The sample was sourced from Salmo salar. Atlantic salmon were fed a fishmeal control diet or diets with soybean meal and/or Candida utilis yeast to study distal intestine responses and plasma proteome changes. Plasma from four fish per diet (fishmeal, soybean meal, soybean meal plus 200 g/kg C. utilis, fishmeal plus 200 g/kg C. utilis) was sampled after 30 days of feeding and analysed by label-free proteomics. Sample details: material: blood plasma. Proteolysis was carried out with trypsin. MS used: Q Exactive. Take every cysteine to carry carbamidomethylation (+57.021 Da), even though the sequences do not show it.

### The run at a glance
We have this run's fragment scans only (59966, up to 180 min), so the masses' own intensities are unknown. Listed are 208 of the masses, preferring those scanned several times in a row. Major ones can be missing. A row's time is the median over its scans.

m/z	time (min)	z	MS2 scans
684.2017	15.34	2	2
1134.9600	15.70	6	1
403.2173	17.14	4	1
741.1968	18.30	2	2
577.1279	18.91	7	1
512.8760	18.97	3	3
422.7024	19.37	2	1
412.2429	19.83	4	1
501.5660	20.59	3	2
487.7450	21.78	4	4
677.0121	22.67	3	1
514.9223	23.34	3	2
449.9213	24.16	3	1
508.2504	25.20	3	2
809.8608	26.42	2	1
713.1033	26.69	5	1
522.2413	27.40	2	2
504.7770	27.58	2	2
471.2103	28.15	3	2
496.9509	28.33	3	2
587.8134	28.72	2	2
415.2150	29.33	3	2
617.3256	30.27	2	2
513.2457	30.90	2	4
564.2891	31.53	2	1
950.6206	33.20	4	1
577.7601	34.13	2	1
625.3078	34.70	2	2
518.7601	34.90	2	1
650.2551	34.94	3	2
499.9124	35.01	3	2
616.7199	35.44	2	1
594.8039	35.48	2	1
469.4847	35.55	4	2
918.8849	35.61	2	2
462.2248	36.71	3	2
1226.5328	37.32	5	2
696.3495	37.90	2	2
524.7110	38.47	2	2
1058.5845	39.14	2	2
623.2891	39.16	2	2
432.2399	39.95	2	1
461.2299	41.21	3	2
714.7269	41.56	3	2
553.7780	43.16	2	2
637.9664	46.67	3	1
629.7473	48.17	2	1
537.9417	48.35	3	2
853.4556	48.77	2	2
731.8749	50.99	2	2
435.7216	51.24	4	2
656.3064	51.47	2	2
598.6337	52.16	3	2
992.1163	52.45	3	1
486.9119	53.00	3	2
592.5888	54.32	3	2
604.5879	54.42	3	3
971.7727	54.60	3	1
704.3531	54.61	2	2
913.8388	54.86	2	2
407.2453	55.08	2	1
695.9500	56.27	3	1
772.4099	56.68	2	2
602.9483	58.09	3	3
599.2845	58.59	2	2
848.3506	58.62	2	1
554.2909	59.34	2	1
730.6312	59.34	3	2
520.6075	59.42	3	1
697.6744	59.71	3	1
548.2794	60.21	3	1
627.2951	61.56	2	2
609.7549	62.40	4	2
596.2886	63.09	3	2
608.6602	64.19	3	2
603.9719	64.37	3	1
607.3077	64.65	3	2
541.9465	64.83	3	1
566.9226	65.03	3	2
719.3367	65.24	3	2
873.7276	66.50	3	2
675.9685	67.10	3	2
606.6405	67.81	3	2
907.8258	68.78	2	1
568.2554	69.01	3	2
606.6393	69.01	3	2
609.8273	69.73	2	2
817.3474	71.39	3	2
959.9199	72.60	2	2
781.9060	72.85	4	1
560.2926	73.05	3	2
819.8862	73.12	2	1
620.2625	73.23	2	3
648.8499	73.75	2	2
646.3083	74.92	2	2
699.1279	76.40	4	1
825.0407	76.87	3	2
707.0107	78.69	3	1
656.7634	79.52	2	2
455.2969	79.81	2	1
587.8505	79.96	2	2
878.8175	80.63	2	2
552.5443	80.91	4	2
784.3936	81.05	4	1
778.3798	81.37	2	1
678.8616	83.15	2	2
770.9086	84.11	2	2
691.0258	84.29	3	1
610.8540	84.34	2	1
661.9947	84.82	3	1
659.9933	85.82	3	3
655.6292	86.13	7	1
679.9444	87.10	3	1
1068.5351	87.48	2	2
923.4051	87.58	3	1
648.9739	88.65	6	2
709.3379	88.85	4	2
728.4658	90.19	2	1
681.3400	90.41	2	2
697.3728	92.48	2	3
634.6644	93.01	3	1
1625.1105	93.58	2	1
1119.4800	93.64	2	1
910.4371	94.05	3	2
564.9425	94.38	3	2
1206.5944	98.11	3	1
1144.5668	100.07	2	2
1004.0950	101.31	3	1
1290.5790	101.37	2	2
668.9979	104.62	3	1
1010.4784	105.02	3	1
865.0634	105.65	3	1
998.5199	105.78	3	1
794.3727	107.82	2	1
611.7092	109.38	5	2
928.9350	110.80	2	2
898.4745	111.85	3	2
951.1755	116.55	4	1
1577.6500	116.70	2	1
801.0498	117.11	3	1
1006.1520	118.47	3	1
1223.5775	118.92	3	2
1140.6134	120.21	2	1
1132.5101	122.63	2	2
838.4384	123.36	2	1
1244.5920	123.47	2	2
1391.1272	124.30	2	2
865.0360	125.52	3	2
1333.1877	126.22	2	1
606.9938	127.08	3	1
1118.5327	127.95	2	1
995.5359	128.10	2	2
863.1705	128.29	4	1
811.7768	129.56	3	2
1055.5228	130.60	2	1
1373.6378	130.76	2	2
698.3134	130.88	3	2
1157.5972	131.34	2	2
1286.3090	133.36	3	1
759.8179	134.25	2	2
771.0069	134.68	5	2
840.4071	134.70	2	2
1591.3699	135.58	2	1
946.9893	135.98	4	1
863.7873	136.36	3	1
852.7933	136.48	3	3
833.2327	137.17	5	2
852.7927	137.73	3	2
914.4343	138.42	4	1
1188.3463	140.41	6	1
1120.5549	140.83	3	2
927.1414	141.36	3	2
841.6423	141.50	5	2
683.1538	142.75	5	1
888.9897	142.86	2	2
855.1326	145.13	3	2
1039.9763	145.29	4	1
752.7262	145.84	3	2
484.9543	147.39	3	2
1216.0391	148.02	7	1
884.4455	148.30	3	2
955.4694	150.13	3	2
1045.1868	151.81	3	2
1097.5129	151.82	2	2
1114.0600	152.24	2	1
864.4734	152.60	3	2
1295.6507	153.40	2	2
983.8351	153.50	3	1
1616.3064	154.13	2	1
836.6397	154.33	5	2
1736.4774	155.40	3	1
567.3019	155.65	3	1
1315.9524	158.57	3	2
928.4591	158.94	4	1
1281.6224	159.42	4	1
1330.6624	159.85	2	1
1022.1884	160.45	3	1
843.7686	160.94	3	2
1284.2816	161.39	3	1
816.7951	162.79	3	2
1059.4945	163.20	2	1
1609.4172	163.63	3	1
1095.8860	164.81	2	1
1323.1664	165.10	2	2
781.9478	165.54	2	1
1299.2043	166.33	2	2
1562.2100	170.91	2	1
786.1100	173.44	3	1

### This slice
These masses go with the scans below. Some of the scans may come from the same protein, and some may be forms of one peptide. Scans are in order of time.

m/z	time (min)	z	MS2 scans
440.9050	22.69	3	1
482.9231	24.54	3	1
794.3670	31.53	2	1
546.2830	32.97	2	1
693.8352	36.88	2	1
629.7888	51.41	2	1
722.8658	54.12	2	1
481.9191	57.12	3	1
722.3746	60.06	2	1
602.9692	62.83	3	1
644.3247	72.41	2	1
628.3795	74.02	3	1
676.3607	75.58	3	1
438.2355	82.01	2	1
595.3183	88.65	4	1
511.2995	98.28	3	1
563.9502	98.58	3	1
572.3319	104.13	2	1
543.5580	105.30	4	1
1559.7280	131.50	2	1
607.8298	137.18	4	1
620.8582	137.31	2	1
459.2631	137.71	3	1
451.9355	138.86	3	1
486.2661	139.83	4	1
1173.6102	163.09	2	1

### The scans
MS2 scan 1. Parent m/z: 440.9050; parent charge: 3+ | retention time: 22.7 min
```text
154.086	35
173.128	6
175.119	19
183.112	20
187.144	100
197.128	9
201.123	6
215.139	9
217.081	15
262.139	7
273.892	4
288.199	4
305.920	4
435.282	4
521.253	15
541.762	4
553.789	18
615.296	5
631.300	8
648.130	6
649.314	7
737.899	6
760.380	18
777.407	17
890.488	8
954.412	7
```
Possible peptides:
#1 TLSELKQTSADK - 99%
Ion assignments:
a2: 187.14
int(LS-H2O): 183.11
y10^2+: 553.79
y7-NH3: 760.38
y7: 777.41
int(SE): 217.08
y5: 521.25
b2: 215.14
b2-H2O: 197.13
y6-H2O: 631.30
y8: 890.49
y6: 649.31
y2: 262.14
int(LS-CO): 173.13
int(LS): 201.12

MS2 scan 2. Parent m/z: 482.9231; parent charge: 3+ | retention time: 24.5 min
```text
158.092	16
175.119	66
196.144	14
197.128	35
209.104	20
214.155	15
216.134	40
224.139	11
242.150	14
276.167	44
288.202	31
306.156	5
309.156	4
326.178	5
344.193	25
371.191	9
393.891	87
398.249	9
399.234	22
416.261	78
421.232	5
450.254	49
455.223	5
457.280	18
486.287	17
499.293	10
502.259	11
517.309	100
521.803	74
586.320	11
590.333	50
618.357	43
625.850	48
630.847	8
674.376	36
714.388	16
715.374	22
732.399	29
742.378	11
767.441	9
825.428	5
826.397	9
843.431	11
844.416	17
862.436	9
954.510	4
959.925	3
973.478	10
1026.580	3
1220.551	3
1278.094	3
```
Possible peptides:
#1 SKQLEENTTQLR - 99%
Ion assignments:
y4: 517.31
y3: 416.26
y1: 175.12
y5: 618.36
b2: 216.13
y2: 288.20
y6: 732.40
b3: 344.19
y3-NH3: 399.23
b4: 457.28
y7-NH3: 844.42
y1-NH3: 158.09
y6-H2O: 714.39
int(QL-CO): 214.16
int(QL): 242.15
b5: 586.32
y7-H2O: 843.43
y4-H2O: 499.29
int(QLE): 371.19
y3-H2O: 398.25
b3-H2O: 326.18

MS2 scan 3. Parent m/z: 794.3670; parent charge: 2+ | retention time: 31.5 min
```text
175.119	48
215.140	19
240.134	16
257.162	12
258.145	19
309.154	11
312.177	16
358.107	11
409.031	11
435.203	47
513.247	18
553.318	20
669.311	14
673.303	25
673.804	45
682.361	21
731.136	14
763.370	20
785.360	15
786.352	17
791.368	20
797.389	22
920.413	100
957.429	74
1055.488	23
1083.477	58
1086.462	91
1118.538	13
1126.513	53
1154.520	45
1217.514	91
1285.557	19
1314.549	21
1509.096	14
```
Possible peptides:
#1 EIKMECDEIQHR - 99%
Ion assignments:
y8: 1086.46
y1: 175.12
y10^2+: 673.30
y6: 797.39
y5: 682.36
y4: 553.32
a2: 215.14
y2: 312.18
parent-H2O^2+: 785.36

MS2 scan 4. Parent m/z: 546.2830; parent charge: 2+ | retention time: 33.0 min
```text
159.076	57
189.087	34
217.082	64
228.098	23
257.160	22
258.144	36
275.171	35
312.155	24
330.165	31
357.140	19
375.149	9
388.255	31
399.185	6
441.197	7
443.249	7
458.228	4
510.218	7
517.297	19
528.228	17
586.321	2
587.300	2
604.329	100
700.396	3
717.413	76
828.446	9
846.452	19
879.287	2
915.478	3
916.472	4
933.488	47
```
Possible peptides:
#1 SASEISEIQK - 99%
Ion assignments:
y5: 604.33
y6: 717.41
int(SE): 217.08
b2: 159.08
y8: 933.49
y2-NH3: 258.14
y2: 275.17
int(SE-CO): 189.09
y3: 388.26
int(SEI): 330.17
int(SEI-H2O): 312.16
b3-H2O: 228.10
y2-H2O: 257.16
y7: 846.45
b4-H2O: 357.14
y4: 517.30
y7-H2O: 828.45
b4: 375.15
int(ISEI): 443.25
int(SEIQ): 458.23
y8-H2O: 915.48
y5-NH3: 587.30
y5-H2O: 586.32

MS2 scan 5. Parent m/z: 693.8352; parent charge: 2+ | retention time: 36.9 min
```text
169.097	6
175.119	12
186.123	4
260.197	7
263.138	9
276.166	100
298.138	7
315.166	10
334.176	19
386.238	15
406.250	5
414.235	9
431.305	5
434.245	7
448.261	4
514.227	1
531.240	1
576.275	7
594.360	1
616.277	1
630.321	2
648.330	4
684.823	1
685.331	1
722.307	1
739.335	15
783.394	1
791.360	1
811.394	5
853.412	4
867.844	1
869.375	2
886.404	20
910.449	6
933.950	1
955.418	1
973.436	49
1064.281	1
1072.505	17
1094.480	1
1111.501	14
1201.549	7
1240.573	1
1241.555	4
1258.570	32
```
Possible peptides:
#1 KGEVSFYNADTR - 99%
Ion assignments:
y2: 276.17
y8: 973.44
y11: 1258.57
y7: 886.40
int(VSF): 334.18
y9: 1072.51
y6: 739.34
a4: 386.24
b10: 1111.50
y1: 175.12
b3: 315.17
b4: 414.24
b3-NH3: 298.14
y5: 576.28
y10: 1201.55
b2-NH3: 169.10
b7: 811.39
b2: 186.12
b6: 648.33
b6-H2O: 630.32
y7-NH3: 869.38
parent-H2O^2+ iso1: 685.33
b10-NH3: 1094.48
y8-H2O: 955.42
y6-NH3: 722.31
parent-H2O^2+: 684.82

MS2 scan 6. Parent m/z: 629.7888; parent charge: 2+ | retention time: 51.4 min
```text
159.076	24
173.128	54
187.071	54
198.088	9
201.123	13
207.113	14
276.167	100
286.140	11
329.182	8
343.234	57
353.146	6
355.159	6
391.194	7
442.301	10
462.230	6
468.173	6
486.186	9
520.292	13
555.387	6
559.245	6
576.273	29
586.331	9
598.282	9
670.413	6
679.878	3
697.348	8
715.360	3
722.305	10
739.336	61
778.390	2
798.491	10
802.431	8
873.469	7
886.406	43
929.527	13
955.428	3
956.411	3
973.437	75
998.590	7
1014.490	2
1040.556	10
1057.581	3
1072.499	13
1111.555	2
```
Relative to scan 5, the neutral mass is about 128.09 Da lighter. Shared peaks include that scan's y2, y5, y6, y7, y8 and y9. Moved by the same mass: scan 5's b3 to 187.07 (b2 here), b4 to 286.14 (b3 here).
Possible peptides:
#1 GEVSFYNADTR - 99%
Ion assignments:
y2: 276.17
y8: 973.44
y6: 739.34
b2: 187.07
y7: 886.41
y5: 576.27
a2: 159.08
y9: 1072.50
b3: 286.14
y6-NH3: 722.31
y3: 391.19
y5-NH3: 559.25
y4: 462.23
b4-H2O: 355.16
y8-NH3: 956.41
y8-H2O: 955.43

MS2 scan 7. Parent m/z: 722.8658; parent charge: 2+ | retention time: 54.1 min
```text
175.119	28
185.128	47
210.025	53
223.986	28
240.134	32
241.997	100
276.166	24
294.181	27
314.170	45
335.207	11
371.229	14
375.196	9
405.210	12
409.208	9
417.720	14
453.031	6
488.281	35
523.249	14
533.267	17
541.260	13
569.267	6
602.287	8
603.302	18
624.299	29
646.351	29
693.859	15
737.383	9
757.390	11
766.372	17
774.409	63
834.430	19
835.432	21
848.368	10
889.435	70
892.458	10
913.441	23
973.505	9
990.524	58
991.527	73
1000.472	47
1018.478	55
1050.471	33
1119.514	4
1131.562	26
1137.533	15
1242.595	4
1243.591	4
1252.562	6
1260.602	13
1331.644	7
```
Possible peptides:
#1 IAELEN(deam)QLQETR - 99%
Ion assignments:
y7: 889.44
y6: 774.41
y8: 1018.48
y8-H2O: 1000.47
b2: 185.13
b3: 314.17
y5: 646.35
y1: 175.12
y9: 1131.56
y2: 276.17
y4: 533.27
y10: 1260.60
y3: 405.21
y6-NH3: 757.39
y11: 1331.64
y10-H2O iso1: 1243.59
y10-H2O: 1242.60

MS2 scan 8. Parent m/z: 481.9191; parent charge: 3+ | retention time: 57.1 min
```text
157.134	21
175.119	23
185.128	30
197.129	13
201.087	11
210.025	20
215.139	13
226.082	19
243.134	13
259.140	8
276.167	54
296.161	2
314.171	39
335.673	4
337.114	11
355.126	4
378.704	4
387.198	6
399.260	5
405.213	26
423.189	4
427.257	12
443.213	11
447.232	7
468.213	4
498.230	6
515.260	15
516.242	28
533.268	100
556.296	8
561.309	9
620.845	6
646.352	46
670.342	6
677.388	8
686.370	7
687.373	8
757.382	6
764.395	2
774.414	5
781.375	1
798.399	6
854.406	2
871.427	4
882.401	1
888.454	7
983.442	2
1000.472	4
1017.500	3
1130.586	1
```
Against scan 7, this peptide measures about 0.98 Da lighter. Recurring here: scan 7's b2, b3, y1, y2, y3, y4, y5 and y6. Moved by the same mass: that scan's y7 to 888.45, y8 to 1017.50, y9 to 1130.59.
Possible peptides:
#1 IAELENQLQETR - 99%
Ion assignments:
y4: 533.27
y2: 276.17
y5: 646.35
b3: 314.17
b2: 185.13
y4-NH3: 516.24
y3: 405.21
y1: 175.12
a2: 157.13
y4-H2O: 515.26
int(EL): 243.13
int(EL-CO): 215.14
b4: 427.26
int(AELE): 443.21
int(AE): 201.09
b5: 556.30
y2-NH3: 259.14
y7: 888.45
b7: 798.40
y3-H2O: 387.20
y6-NH3: 757.38
b6: 670.34
y6: 774.41
a4: 399.26
y8-NH3: 1000.47
y6-H2O^2+: 378.70
y7-NH3: 871.43
y8: 1017.50
b3-H2O: 296.16
b7-NH3: 781.38
y9: 1130.59

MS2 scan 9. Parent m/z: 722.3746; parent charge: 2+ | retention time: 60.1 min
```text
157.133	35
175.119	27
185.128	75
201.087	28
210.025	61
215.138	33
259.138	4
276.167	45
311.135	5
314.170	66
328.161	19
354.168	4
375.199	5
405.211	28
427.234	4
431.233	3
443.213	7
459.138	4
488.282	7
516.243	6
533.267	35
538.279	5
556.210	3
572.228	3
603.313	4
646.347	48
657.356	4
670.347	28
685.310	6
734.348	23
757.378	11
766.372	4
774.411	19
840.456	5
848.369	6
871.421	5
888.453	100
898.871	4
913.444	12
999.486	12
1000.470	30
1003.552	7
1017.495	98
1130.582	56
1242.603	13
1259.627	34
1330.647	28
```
The same neutral mass as scan 8, at another charge, but 3 min later. Shared peaks include that scan's y2, y3, y4, y5, y6, y7, y8 and y9.
Possible peptides:
#1 IAELENQLQETR - 99%
Ion assignments:
y7: 888.45
y8: 1017.50
b2: 185.13
b3: 314.17
y9: 1130.58
y5: 646.35
y2: 276.17
y4: 533.27
a2: 157.13
y10: 1259.63
y8-NH3: 1000.47
b6: 670.35
y3: 405.21
int(AE): 201.09
y11: 1330.65
y1: 175.12
y6: 774.41
y10-NH3: 1242.60
y8-H2O: 999.49
y6-NH3: 757.38
int(AELE): 443.21
y4-NH3: 516.24
y7-NH3: 871.42
y2-NH3: 259.14

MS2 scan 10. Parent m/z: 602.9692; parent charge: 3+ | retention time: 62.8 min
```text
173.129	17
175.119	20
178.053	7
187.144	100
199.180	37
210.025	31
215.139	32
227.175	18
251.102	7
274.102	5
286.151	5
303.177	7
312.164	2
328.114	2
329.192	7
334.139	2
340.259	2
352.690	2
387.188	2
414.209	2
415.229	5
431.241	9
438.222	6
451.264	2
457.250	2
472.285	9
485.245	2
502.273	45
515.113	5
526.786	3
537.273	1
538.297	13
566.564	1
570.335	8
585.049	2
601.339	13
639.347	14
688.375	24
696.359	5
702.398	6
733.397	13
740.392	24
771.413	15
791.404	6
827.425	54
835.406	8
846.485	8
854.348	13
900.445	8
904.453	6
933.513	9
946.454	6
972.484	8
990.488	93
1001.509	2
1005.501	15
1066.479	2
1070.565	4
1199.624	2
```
Possible peptides:
#1 IILSADETEM(ox)SVAQQR - 99%
Ion assignments:
y4: 502.27
a2: 199.18
y6: 688.38
y1: 175.12
b2: 227.18
y7-CH4SO: 771.41
y5: 601.34
y3: 431.24
y7: 835.41
b9: 972.48
y2: 303.18
y2-NH3: 286.15
int(SAD): 274.10
y3-NH3: 414.21
int(LSAD): 387.19
y4-NH3: 485.25
b3: 340.26
Probably mixed in: KLGFYEHSLYLQPGR (3+, m/z 603.32): y3 329.19, y4 457.25, y5 570.34, y6 733.40, y7 846.49, y8 933.51, y10 1199.62

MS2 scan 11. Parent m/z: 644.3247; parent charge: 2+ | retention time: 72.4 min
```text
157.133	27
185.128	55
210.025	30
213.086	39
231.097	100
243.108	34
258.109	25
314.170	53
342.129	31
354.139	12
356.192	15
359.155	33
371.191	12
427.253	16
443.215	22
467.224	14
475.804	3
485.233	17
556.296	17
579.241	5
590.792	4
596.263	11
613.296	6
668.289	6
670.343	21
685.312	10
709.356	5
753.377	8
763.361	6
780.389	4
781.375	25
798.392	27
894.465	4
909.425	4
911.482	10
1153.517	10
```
Compared with scan 9, this peptide measures about 156.10 Da lighter. Recurring here: scan 9's b2, b3 and b6.
Possible peptides:
#1 IAELENQLQET - 99%
Ion assignments:
y2-H2O: 231.10
b2: 185.13
b3: 314.17
int(NQ): 243.11
y3-H2O: 359.16
a2: 157.13
b7: 798.39
int(QE): 258.11
b7-NH3: 781.38
int(AELE): 443.22
b6: 670.34
int(LENQ): 485.23
b5: 556.30
b4: 427.25
int(NQL): 356.19
int(LQE): 371.19
b8: 911.48
b7-H2O: 780.39

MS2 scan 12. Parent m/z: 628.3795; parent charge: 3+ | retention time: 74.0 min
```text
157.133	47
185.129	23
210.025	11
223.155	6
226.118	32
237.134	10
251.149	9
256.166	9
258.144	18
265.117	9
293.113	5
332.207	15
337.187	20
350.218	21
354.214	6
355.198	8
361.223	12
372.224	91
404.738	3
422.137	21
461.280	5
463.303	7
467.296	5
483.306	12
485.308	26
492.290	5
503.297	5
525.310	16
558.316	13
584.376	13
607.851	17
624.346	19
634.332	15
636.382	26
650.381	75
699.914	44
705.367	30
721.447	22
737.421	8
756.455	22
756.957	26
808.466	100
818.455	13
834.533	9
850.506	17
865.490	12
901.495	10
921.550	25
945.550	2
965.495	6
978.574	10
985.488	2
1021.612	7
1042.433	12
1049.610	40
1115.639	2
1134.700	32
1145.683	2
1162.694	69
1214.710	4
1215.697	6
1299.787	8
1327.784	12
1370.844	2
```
Possible peptides:
#1 ALAARPLDIQLHVLPQK - 99%
Ion assignments:
b8: 808.47
y3: 372.22
b12^2+: 650.38
b11: 1162.69
a2: 157.13
b13^2+: 699.91
b10: 1049.61
a11: 1134.70
int(PQ): 226.12
b14^2+ iso1: 756.96
y4: 485.31
b9: 921.55
b2: 185.13
b14^2+: 756.46
int(LHV): 350.22
y2-NH3: 258.14
b10^2+: 525.31
y5: 584.38
b5: 483.31
y6^2+: 361.22
int(HV): 237.13
int(LH): 251.15
b3: 256.17
y3-NH3: 355.20
int(LHVL): 463.30
a10: 1021.61
int(LH-CO): 223.16
y3-H2O: 354.21
b9^2+: 461.28
y4-H2O: 467.30
int(IQLH): 492.29
b8^2+: 404.74
y8-NH3: 945.55
Probably mixed in: EYM(ox)IAMQSLR (2+, m/z 629.30): b2 293.11, y4 503.30, y5 634.33, y6 705.37, y7 818.46, y8 965.50

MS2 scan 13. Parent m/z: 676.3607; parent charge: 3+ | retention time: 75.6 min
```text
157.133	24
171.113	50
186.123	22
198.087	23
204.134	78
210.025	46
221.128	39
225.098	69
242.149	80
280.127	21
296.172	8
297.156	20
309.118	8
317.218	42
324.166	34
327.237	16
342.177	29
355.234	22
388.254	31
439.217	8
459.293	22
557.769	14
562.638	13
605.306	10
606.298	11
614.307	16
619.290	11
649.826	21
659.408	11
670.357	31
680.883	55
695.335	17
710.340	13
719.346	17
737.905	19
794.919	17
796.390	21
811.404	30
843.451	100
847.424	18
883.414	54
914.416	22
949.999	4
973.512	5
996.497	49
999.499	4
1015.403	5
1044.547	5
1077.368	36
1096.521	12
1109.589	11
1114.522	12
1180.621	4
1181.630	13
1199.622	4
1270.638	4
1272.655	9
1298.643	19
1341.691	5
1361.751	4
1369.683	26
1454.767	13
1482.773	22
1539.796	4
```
Possible peptides:
#1 QNVPNNPGRYDLSLAALGK - 99%
Ion assignments:
y16^2+: 843.45
y2: 204.13
b2-H2O: 225.10
y13^2+: 680.88
y3: 317.22
b3-H2O: 324.17
y4: 388.25
parent-H2O^3+: 670.36
b15-H2O^2+: 811.40
b3: 342.18
y5: 459.29
y2-H2O: 186.12
y14^2+: 737.91
b16-NH3^2+: 847.42
y15^2+: 794.92
b13-H2O^2+: 719.35
y16^3+: 562.64
y7: 659.41
b11-H2O^2+: 619.29
y18^2+: 950.00
Probably mixed in: AVAILSTSFDQAK (2+, m/z 675.87): b2 171.11, b3 242.15, b4 355.23, y6 695.34, y8 883.41, y9 996.50, y10 1109.59, y11 1180.62

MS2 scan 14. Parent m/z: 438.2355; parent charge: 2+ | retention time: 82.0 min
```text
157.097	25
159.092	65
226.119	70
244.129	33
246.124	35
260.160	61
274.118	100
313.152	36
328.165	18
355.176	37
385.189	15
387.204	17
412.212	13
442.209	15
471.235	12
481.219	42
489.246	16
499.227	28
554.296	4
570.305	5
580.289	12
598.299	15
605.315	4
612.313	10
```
Possible peptides:
#1 VGSVSWIQ - 90%
Ion assignments:
int(SW): 274.12
b3-H2O: 226.12
immonium W: 159.09
y2: 260.16
int(SW-CO): 246.12
b3: 244.13
b2: 157.10
int(SWI): 387.20
b6-H2O: 598.30
b5-H2O: 412.21

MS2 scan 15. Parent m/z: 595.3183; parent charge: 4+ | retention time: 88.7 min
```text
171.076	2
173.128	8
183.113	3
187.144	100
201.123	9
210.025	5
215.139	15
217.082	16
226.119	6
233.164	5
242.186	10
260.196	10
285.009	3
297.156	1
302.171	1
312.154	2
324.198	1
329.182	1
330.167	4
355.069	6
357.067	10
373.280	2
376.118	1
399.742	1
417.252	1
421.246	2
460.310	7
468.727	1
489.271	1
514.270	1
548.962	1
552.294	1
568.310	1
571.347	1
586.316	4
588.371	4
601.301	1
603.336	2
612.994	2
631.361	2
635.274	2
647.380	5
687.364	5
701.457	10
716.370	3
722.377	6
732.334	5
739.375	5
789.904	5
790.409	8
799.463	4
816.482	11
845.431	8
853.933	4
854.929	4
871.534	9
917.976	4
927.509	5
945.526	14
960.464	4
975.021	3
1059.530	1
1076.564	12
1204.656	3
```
Possible peptides:
#1 TLSELKQTSADKMEDLQSLLK - 99%
Ion assignments:
y3^2+: 187.14
int(SE): 217.08
b2: 215.14
y8: 945.53
y9: 1076.56
y7: 816.48
y6: 701.46
y2: 260.20
y2-H2O: 242.19
int(LS): 201.12
int(LS-CO): 173.13
y14^2+ iso1: 790.41
y4: 460.31
y13^2+: 739.38
y14^2+: 789.90
y8-H2O: 927.51
y7-NH3: 799.46
y5: 588.37
y15^2+: 853.93
int(LSE): 330.17
y16^2+: 917.98
y10: 1204.66
int(LS-H2O): 183.11
y3: 373.28
int(LSE-H2O): 312.15
y5-NH3: 571.35
y7-H2O^2+: 399.74
y9-NH3: 1059.53
b3: 302.17
int(MED): 376.12
int(LQS): 329.18

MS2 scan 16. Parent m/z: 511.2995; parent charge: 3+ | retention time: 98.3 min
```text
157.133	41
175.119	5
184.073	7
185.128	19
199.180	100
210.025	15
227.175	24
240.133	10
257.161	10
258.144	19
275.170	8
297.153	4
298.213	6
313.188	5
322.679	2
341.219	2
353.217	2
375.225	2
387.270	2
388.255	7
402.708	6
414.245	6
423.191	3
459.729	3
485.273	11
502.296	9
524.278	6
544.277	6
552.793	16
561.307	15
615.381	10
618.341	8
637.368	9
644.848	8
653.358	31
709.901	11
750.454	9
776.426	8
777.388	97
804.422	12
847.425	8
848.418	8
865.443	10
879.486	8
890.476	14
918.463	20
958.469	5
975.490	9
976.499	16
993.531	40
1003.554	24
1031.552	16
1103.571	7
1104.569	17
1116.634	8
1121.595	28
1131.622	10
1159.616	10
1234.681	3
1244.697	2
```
Possible peptides:
#1 IIAIQNEILNLQK plus a sodium ion in place of a proton (+21.982 Da), site not determined - 90%
Ion assignments:
a2: 199.18
int(IA-CO): 157.13
y8: 993.53
y11^2+: 653.36
y9: 1121.60
b2: 227.18
y2-NH3: 258.14
int(IA): 185.13
y9-NH3: 1104.57
y8-NH3: 976.50
b7: 804.42
y12^2+: 709.90
y4-NH3: 485.27
y5: 615.38
y2-H2O: 257.16
y4: 502.30
a7: 776.43
y2: 275.17
y11-NH3^2+: 644.85
y7: 879.49
y9-H2O: 1103.57
y3: 388.26
b3: 298.21
int(AIQ): 313.19
y10: 1234.68
int(ILN): 341.22

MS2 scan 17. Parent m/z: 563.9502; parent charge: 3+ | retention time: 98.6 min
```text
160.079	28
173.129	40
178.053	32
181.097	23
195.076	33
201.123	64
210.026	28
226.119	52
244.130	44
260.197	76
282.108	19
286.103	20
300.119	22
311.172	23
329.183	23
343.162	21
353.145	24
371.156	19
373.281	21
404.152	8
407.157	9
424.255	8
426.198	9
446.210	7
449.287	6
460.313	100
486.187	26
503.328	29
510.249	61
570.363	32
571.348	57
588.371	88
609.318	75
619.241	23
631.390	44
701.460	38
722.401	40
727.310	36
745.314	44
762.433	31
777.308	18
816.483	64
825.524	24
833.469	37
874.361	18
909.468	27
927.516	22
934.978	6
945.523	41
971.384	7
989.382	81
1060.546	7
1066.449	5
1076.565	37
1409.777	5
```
Relative to scan 15, the neutral mass is about 688.42 Da lighter. Shared peaks include that scan's y2, y3, y4, y5, y6, y7, y8 and y9.
Possible peptides:
#1 (pyro)-QTSADKMEDLQSLLK - 99%
Ion assignments:
y4: 460.31
y5: 588.37
b9: 989.38
y2: 260.20
int(SL): 201.12
y7: 816.48
y5-NH3: 571.35
b7: 745.31
int(DK): 244.13
y8: 945.52
int(SL-CO): 173.13
y6: 701.46
y9: 1076.57
b7-H2O: 727.31
b2-H2O: 195.08
y5-H2O: 570.36
b5: 486.19
b4-H2O: 353.15
int(LQS-H2O): 311.17
int(LQS): 329.18
b3: 300.12
y8-H2O: 927.52
y3: 373.28
a4: 343.16
b4: 371.16
b3-H2O: 282.11
b8: 874.36
int(ADKM): 446.21
b9-H2O: 971.38

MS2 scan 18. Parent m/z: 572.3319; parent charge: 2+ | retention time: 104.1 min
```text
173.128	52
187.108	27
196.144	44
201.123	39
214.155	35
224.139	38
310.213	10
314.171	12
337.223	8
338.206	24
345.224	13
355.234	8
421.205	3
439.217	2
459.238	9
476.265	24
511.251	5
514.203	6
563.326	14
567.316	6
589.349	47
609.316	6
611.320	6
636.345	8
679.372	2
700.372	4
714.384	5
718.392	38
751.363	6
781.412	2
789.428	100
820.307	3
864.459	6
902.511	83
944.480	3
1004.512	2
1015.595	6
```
Possible peptides:
#1 QLIAEIMGLR - 99%
Ion assignments:
y7: 789.43
y8: 902.51
y5: 589.35
y6: 718.39
b2-H2O: 224.14
a2: 214.16
y4: 476.27
b3-NH3: 338.21
parent-H2O^2+: 563.33
y3: 345.22
int(IAE): 314.17
y4-NH3: 459.24
b3: 355.23
b3-H2O: 337.22
y9: 1015.60

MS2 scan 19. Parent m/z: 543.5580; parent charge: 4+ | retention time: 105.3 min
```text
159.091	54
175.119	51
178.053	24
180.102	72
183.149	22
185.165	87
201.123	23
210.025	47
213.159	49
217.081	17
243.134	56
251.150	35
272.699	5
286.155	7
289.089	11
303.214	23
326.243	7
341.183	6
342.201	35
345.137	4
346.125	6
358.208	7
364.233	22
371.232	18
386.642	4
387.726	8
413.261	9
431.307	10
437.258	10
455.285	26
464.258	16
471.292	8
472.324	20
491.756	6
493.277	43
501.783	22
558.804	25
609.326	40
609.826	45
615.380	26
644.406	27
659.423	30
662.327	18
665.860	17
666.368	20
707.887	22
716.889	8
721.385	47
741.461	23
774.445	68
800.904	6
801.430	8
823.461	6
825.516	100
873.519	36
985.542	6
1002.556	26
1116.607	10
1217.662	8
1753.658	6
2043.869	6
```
Possible peptides:
#1 LVLEVWTLTNEVDDLKKR - 99%
Ion assignments:
a2: 185.17
y6: 774.45
int(LE): 243.13
immonium W: 159.09
y1: 175.12
b2: 213.16
y10^2+ iso1: 609.83
y10^2+: 609.33
y7: 873.52
int(VLE): 342.20
y5: 659.42
b4: 455.29
y8: 1002.56
y9^2+: 558.80
y2: 303.21
y12-NH3^2+: 707.89
y8^2+: 501.78
b17^3+: 666.37
y9: 1116.61
y3: 431.31
y7^2+: 437.26
y6^2+: 387.73
int(VW): 286.16
b3: 326.24
b7-H2O: 823.46
y4^2+: 272.70
int(TNE): 345.14

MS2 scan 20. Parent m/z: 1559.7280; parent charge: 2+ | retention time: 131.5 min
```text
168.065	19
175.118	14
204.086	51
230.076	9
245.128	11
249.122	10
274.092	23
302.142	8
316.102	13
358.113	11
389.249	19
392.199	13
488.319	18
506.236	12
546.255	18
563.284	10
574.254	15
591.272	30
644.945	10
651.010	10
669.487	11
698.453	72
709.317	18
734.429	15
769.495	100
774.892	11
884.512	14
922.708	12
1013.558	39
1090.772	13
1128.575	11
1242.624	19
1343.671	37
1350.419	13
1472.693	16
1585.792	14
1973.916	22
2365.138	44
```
Possible peptides:
#1 FTDNLYPFFNNCLETNDEDAPIVLTR - 99%
Ion assignments:
y7: 769.50
y6: 698.45
y9: 1013.56
y12: 1343.67
b5: 591.27
y17: 1973.92
y11: 1242.62
y3: 389.25
y4: 488.32
y13: 1472.69
b5-NH3: 574.25
y14: 1585.79
y1: 175.12
y8: 884.51
int(PFFN): 506.24
y10: 1128.58
int(PF): 245.13
b2: 249.12
int(DN): 230.08

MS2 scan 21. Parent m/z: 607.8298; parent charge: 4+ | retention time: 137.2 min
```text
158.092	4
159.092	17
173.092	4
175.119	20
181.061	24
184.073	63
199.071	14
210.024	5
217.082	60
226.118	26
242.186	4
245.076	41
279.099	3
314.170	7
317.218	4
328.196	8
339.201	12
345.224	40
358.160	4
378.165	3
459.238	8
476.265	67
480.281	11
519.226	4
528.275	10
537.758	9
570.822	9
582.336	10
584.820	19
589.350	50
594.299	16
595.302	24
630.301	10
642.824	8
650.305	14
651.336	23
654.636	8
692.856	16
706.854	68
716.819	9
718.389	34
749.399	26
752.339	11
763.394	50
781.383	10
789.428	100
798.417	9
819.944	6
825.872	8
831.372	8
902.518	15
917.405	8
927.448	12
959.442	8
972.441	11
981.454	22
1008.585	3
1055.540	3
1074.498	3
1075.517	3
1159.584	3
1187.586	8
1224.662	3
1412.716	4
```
Possible peptides:
#1 DELKETDSRIPQLIAEIMGLR as its M+1 isotope - 99%
Ion assignments:
y7: 789.43
b12^2+: 706.85
y4: 476.27
a2: 217.08
b13^2+: 763.39
y5: 589.35
b2: 245.08
y3: 345.22
y6: 718.39
int(PQ): 226.12
y1: 175.12
b10^2+: 594.30
y8: 902.52
int(IPQ): 339.20
b9^2+: 537.76
b11^2+: 642.82
b7: 831.37
y4-NH3: 459.24
b10: 1187.59
y3-NH3: 328.20
int(IAE): 314.17
b14^2+: 819.94
y1-NH3: 158.09
b12: 1412.72
int(LK): 242.19
b3: 358.16
b9: 1074.50

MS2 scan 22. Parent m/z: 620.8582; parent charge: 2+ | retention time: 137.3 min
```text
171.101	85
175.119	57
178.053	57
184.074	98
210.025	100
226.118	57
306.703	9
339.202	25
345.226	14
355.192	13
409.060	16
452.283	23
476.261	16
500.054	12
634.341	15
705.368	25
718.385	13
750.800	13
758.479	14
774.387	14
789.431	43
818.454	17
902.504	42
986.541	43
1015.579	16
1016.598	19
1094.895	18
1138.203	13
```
Compared with scan 18, this peptide measures about 97.05 Da heavier. Recurring here: that scan's y3, y4, y6, y7, y8 and y9. Shifted by that mass: that scan's b3 to 452.28 (b4 here).
Possible peptides:
#1 PQLIAEIMGLR - 99%
Ion assignments:
y1: 175.12
b2: 226.12
y7: 789.43
y8: 902.50
b3: 339.20
b4: 452.28
y9: 1015.58
y4: 476.26
b6-H2O: 634.34
y3: 345.23
y6: 718.39

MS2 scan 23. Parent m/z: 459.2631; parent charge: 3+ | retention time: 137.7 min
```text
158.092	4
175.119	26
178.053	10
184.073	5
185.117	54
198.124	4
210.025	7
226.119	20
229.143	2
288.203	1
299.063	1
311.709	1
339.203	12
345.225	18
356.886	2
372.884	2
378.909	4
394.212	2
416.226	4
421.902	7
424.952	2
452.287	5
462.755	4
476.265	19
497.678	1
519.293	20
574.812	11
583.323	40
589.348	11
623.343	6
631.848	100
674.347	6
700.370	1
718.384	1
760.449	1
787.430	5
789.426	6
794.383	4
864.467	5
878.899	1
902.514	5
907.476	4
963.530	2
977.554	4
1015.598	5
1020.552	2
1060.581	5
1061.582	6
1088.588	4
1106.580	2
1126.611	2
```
Possible peptides: no confident match

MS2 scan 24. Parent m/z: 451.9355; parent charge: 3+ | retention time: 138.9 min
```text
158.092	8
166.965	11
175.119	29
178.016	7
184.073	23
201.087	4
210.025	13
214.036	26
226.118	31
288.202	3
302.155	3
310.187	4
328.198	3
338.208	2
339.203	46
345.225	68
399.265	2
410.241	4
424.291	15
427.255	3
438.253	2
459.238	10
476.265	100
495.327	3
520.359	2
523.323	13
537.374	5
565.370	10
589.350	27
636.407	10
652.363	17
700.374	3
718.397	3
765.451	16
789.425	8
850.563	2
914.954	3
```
Compared with scan 22, this peptide measures about 113.08 Da heavier. Shared peaks include scan 22's y1, y3, y4, y6 and y7. Moved by the same mass: scan 22's b2 to 339.20 (b3 here), b4 to 565.37 (b5 here).
Possible peptides:
#1 IPQLIAEIMGLR - 99%
Ion assignments:
y4: 476.27
y3: 345.23
b3: 339.20
int(PQ): 226.12
y1: 175.12
y5: 589.35
int(PQLIAE): 652.36
b7: 765.45
int(PQLIA): 523.32
b5: 565.37
y4-NH3: 459.24
b6: 636.41
y1-NH3: 158.09
y7: 789.43
a5: 537.37
int(AE): 201.09
y3-NH3: 328.20
y2: 288.20
y6-H2O: 700.37
int(LIAE): 427.26
y6: 718.40
int(IMG): 302.16

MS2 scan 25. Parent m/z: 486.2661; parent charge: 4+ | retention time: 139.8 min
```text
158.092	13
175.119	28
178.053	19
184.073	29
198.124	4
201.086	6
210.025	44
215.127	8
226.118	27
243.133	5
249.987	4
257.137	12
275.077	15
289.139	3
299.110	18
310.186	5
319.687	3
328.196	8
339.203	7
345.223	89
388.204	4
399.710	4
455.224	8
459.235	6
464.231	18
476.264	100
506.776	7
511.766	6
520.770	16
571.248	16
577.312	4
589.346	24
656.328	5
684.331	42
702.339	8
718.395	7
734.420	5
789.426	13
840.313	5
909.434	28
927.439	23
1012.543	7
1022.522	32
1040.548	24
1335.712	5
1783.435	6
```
Compared with scan 24, this peptide measures about 588.25 Da heavier. Recurring here: scan 24's y1, y3, y4, y5, y6 and y7. Shifted by that mass: scan 24's b3 to 927.44 (b8 here).
Possible peptides:
#1 ETDSRIPQLIAEIMGLR - 99%
Ion assignments:
y4: 476.26
y3: 345.22
b6-H2O: 684.33
b9-H2O: 1022.52
y1: 175.12
b8-H2O: 909.43
int(PQ): 226.12
y5: 589.35
b8: 927.44
b8^2+: 464.23
b5-H2O: 571.25
b9^2+: 520.77
y7: 789.43
y1-NH3: 158.09
b6: 702.34
y3-NH3: 328.20
b8-H2O^2+: 455.22
y6: 718.40
int(IPQ): 339.20
b9-H2O^2+: 511.77
y4-NH3: 459.24
int(AE): 201.09
int(EI): 243.13
int(PQ-CO): 198.12
b10^2+: 577.31

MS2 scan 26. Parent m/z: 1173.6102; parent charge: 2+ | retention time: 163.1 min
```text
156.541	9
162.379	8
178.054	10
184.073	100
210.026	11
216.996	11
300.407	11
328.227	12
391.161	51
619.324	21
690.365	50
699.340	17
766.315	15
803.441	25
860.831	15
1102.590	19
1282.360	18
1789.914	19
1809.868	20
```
Possible peptides:
#1 FDQIAALENELDALIATIEEK - 90%
Ion assignments:
b3: 391.16
y6: 690.37
y7: 803.44
y5: 619.32
y10: 1102.59

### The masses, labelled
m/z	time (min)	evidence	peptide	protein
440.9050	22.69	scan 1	TLSELKQTSADK	Leucine-rich repeat-containing protein DDB_G0290503 isoform X1 (A0ABM3CUI0)
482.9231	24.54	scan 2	SKQLEENTTQLR	Leucine-rich repeat-containing protein DDB_G0290503 isoform X1 (A0ABM3CUI0)
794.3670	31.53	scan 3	EIKMECDEIQHR	Leucine-rich repeat-containing protein DDB_G0290503 isoform X1 (A0ABM3CUI0)
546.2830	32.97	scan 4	SASEISEIQK	Leucine-rich repeat-containing protein DDB_G0290503 isoform X1 (A0ABM3CUI0)
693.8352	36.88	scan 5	KGEVSFYNADTR	Leucine-rich repeat-containing protein DDB_G0290503 isoform X1 (A0ABM3CUI0)
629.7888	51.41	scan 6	GEVSFYNADTR	Leucine-rich repeat-containing protein DDB_G0290503 isoform X1 (A0ABM3CUI0)
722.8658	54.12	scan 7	IAELEN(deam)QLQETR	Leucine-rich repeat-containing protein DDB_G0290503 isoform X1 (A0ABM3CUI0)
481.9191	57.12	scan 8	IAELENQLQETR	Leucine-rich repeat-containing protein DDB_G0290503 isoform X1 (A0ABM3CUI0)
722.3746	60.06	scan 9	IAELENQLQETR	Leucine-rich repeat-containing protein DDB_G0290503 isoform X1 (A0ABM3CUI0)
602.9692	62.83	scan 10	IILSADETEM(ox)SVAQQR	Leucine-rich repeat-containing protein DDB_G0290503 isoform X1 (A0ABM3CUI0)
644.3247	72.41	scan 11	IAELENQLQET	Leucine-rich repeat-containing protein DDB_G0290503 isoform X1 (A0ABM3CUI0)
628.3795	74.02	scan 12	ALAARPLDIQLHVLPQK	Leucine-rich repeat-containing protein DDB_G0290503 isoform X1 (A0ABM3CUI0)
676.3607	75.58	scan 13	QNVPNNPGRYDLSLAALGK	Leucine-rich repeat-containing protein DDB_G0290503 isoform X1 (A0ABM3CUI0)
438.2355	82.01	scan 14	VGSVSWIQ	Leucine-rich repeat-containing protein DDB_G0290503 isoform X1 (A0ABM3CUI0)
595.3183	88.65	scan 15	TLSELKQTSADKMEDLQSLLK	Leucine-rich repeat-containing protein DDB_G0290503 isoform X1 (A0ABM3CUI0)
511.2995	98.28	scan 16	IIAIQNEILNLQK plus a sodium ion in place of a proton (+21.982 Da), site not determined	Leucine-rich repeat-containing protein DDB_G0290503 isoform X1 (A0ABM3CUI0)
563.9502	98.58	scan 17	(pyro)-QTSADKMEDLQSLLK	Leucine-rich repeat-containing protein DDB_G0290503 isoform X1 (A0ABM3CUI0)
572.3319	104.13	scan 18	QLIAEIMGLR	Leucine-rich repeat-containing protein DDB_G0290503 isoform X1 (A0ABM3CUI0)
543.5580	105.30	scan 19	LVLEVWTLTNEVDDLKKR	Leucine-rich repeat-containing protein DDB_G0290503 isoform X1 (A0ABM3CUI0)
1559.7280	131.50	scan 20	FTDNLYPFFNNCLETNDEDAPIVLTR	Leucine-rich repeat-containing protein DDB_G0290503 isoform X1 (A0ABM3CUI0)
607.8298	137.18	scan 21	DELKETDSRIPQLIAEIMGLR as its M+1 isotope	Leucine-rich repeat-containing protein DDB_G0290503 isoform X1 (A0ABM3CUI0)
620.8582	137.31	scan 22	PQLIAEIMGLR	Leucine-rich repeat-containing protein DDB_G0290503 isoform X1 (A0ABM3CUI0)
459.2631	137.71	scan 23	unlabelled	-
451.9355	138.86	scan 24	IPQLIAEIMGLR	Leucine-rich repeat-containing protein DDB_G0290503 isoform X1 (A0ABM3CUI0)
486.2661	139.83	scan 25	ETDSRIPQLIAEIMGLR	Leucine-rich repeat-containing protein DDB_G0290503 isoform X1 (A0ABM3CUI0)
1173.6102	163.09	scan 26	FDQIAALENELDALIATIEEK	Leucine-rich repeat-containing protein DDB_G0290503 isoform X1 (A0ABM3CUI0)

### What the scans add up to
- Scans 1, 2, 3, 4, 5, 6, 7, 8, 9, 10, 11, 12, 13, 14, 15, 16, 17, 18, 19, 20, 21, 22, 24, 25 and 26: 23 peptides of Leucine-rich repeat-containing protein DDB_G0290503 isoform X1 (LOC106569441, A0ABM3CUI0). These scans cover residues 802-819, 861-873, 881-901, 937-948, 956-976, 985-1005, 1008-1019, 2016-2025, 2050-2061, 2152-2186, 2242-2258, 2267-2278 and 2289-2322 of its 2322 residues.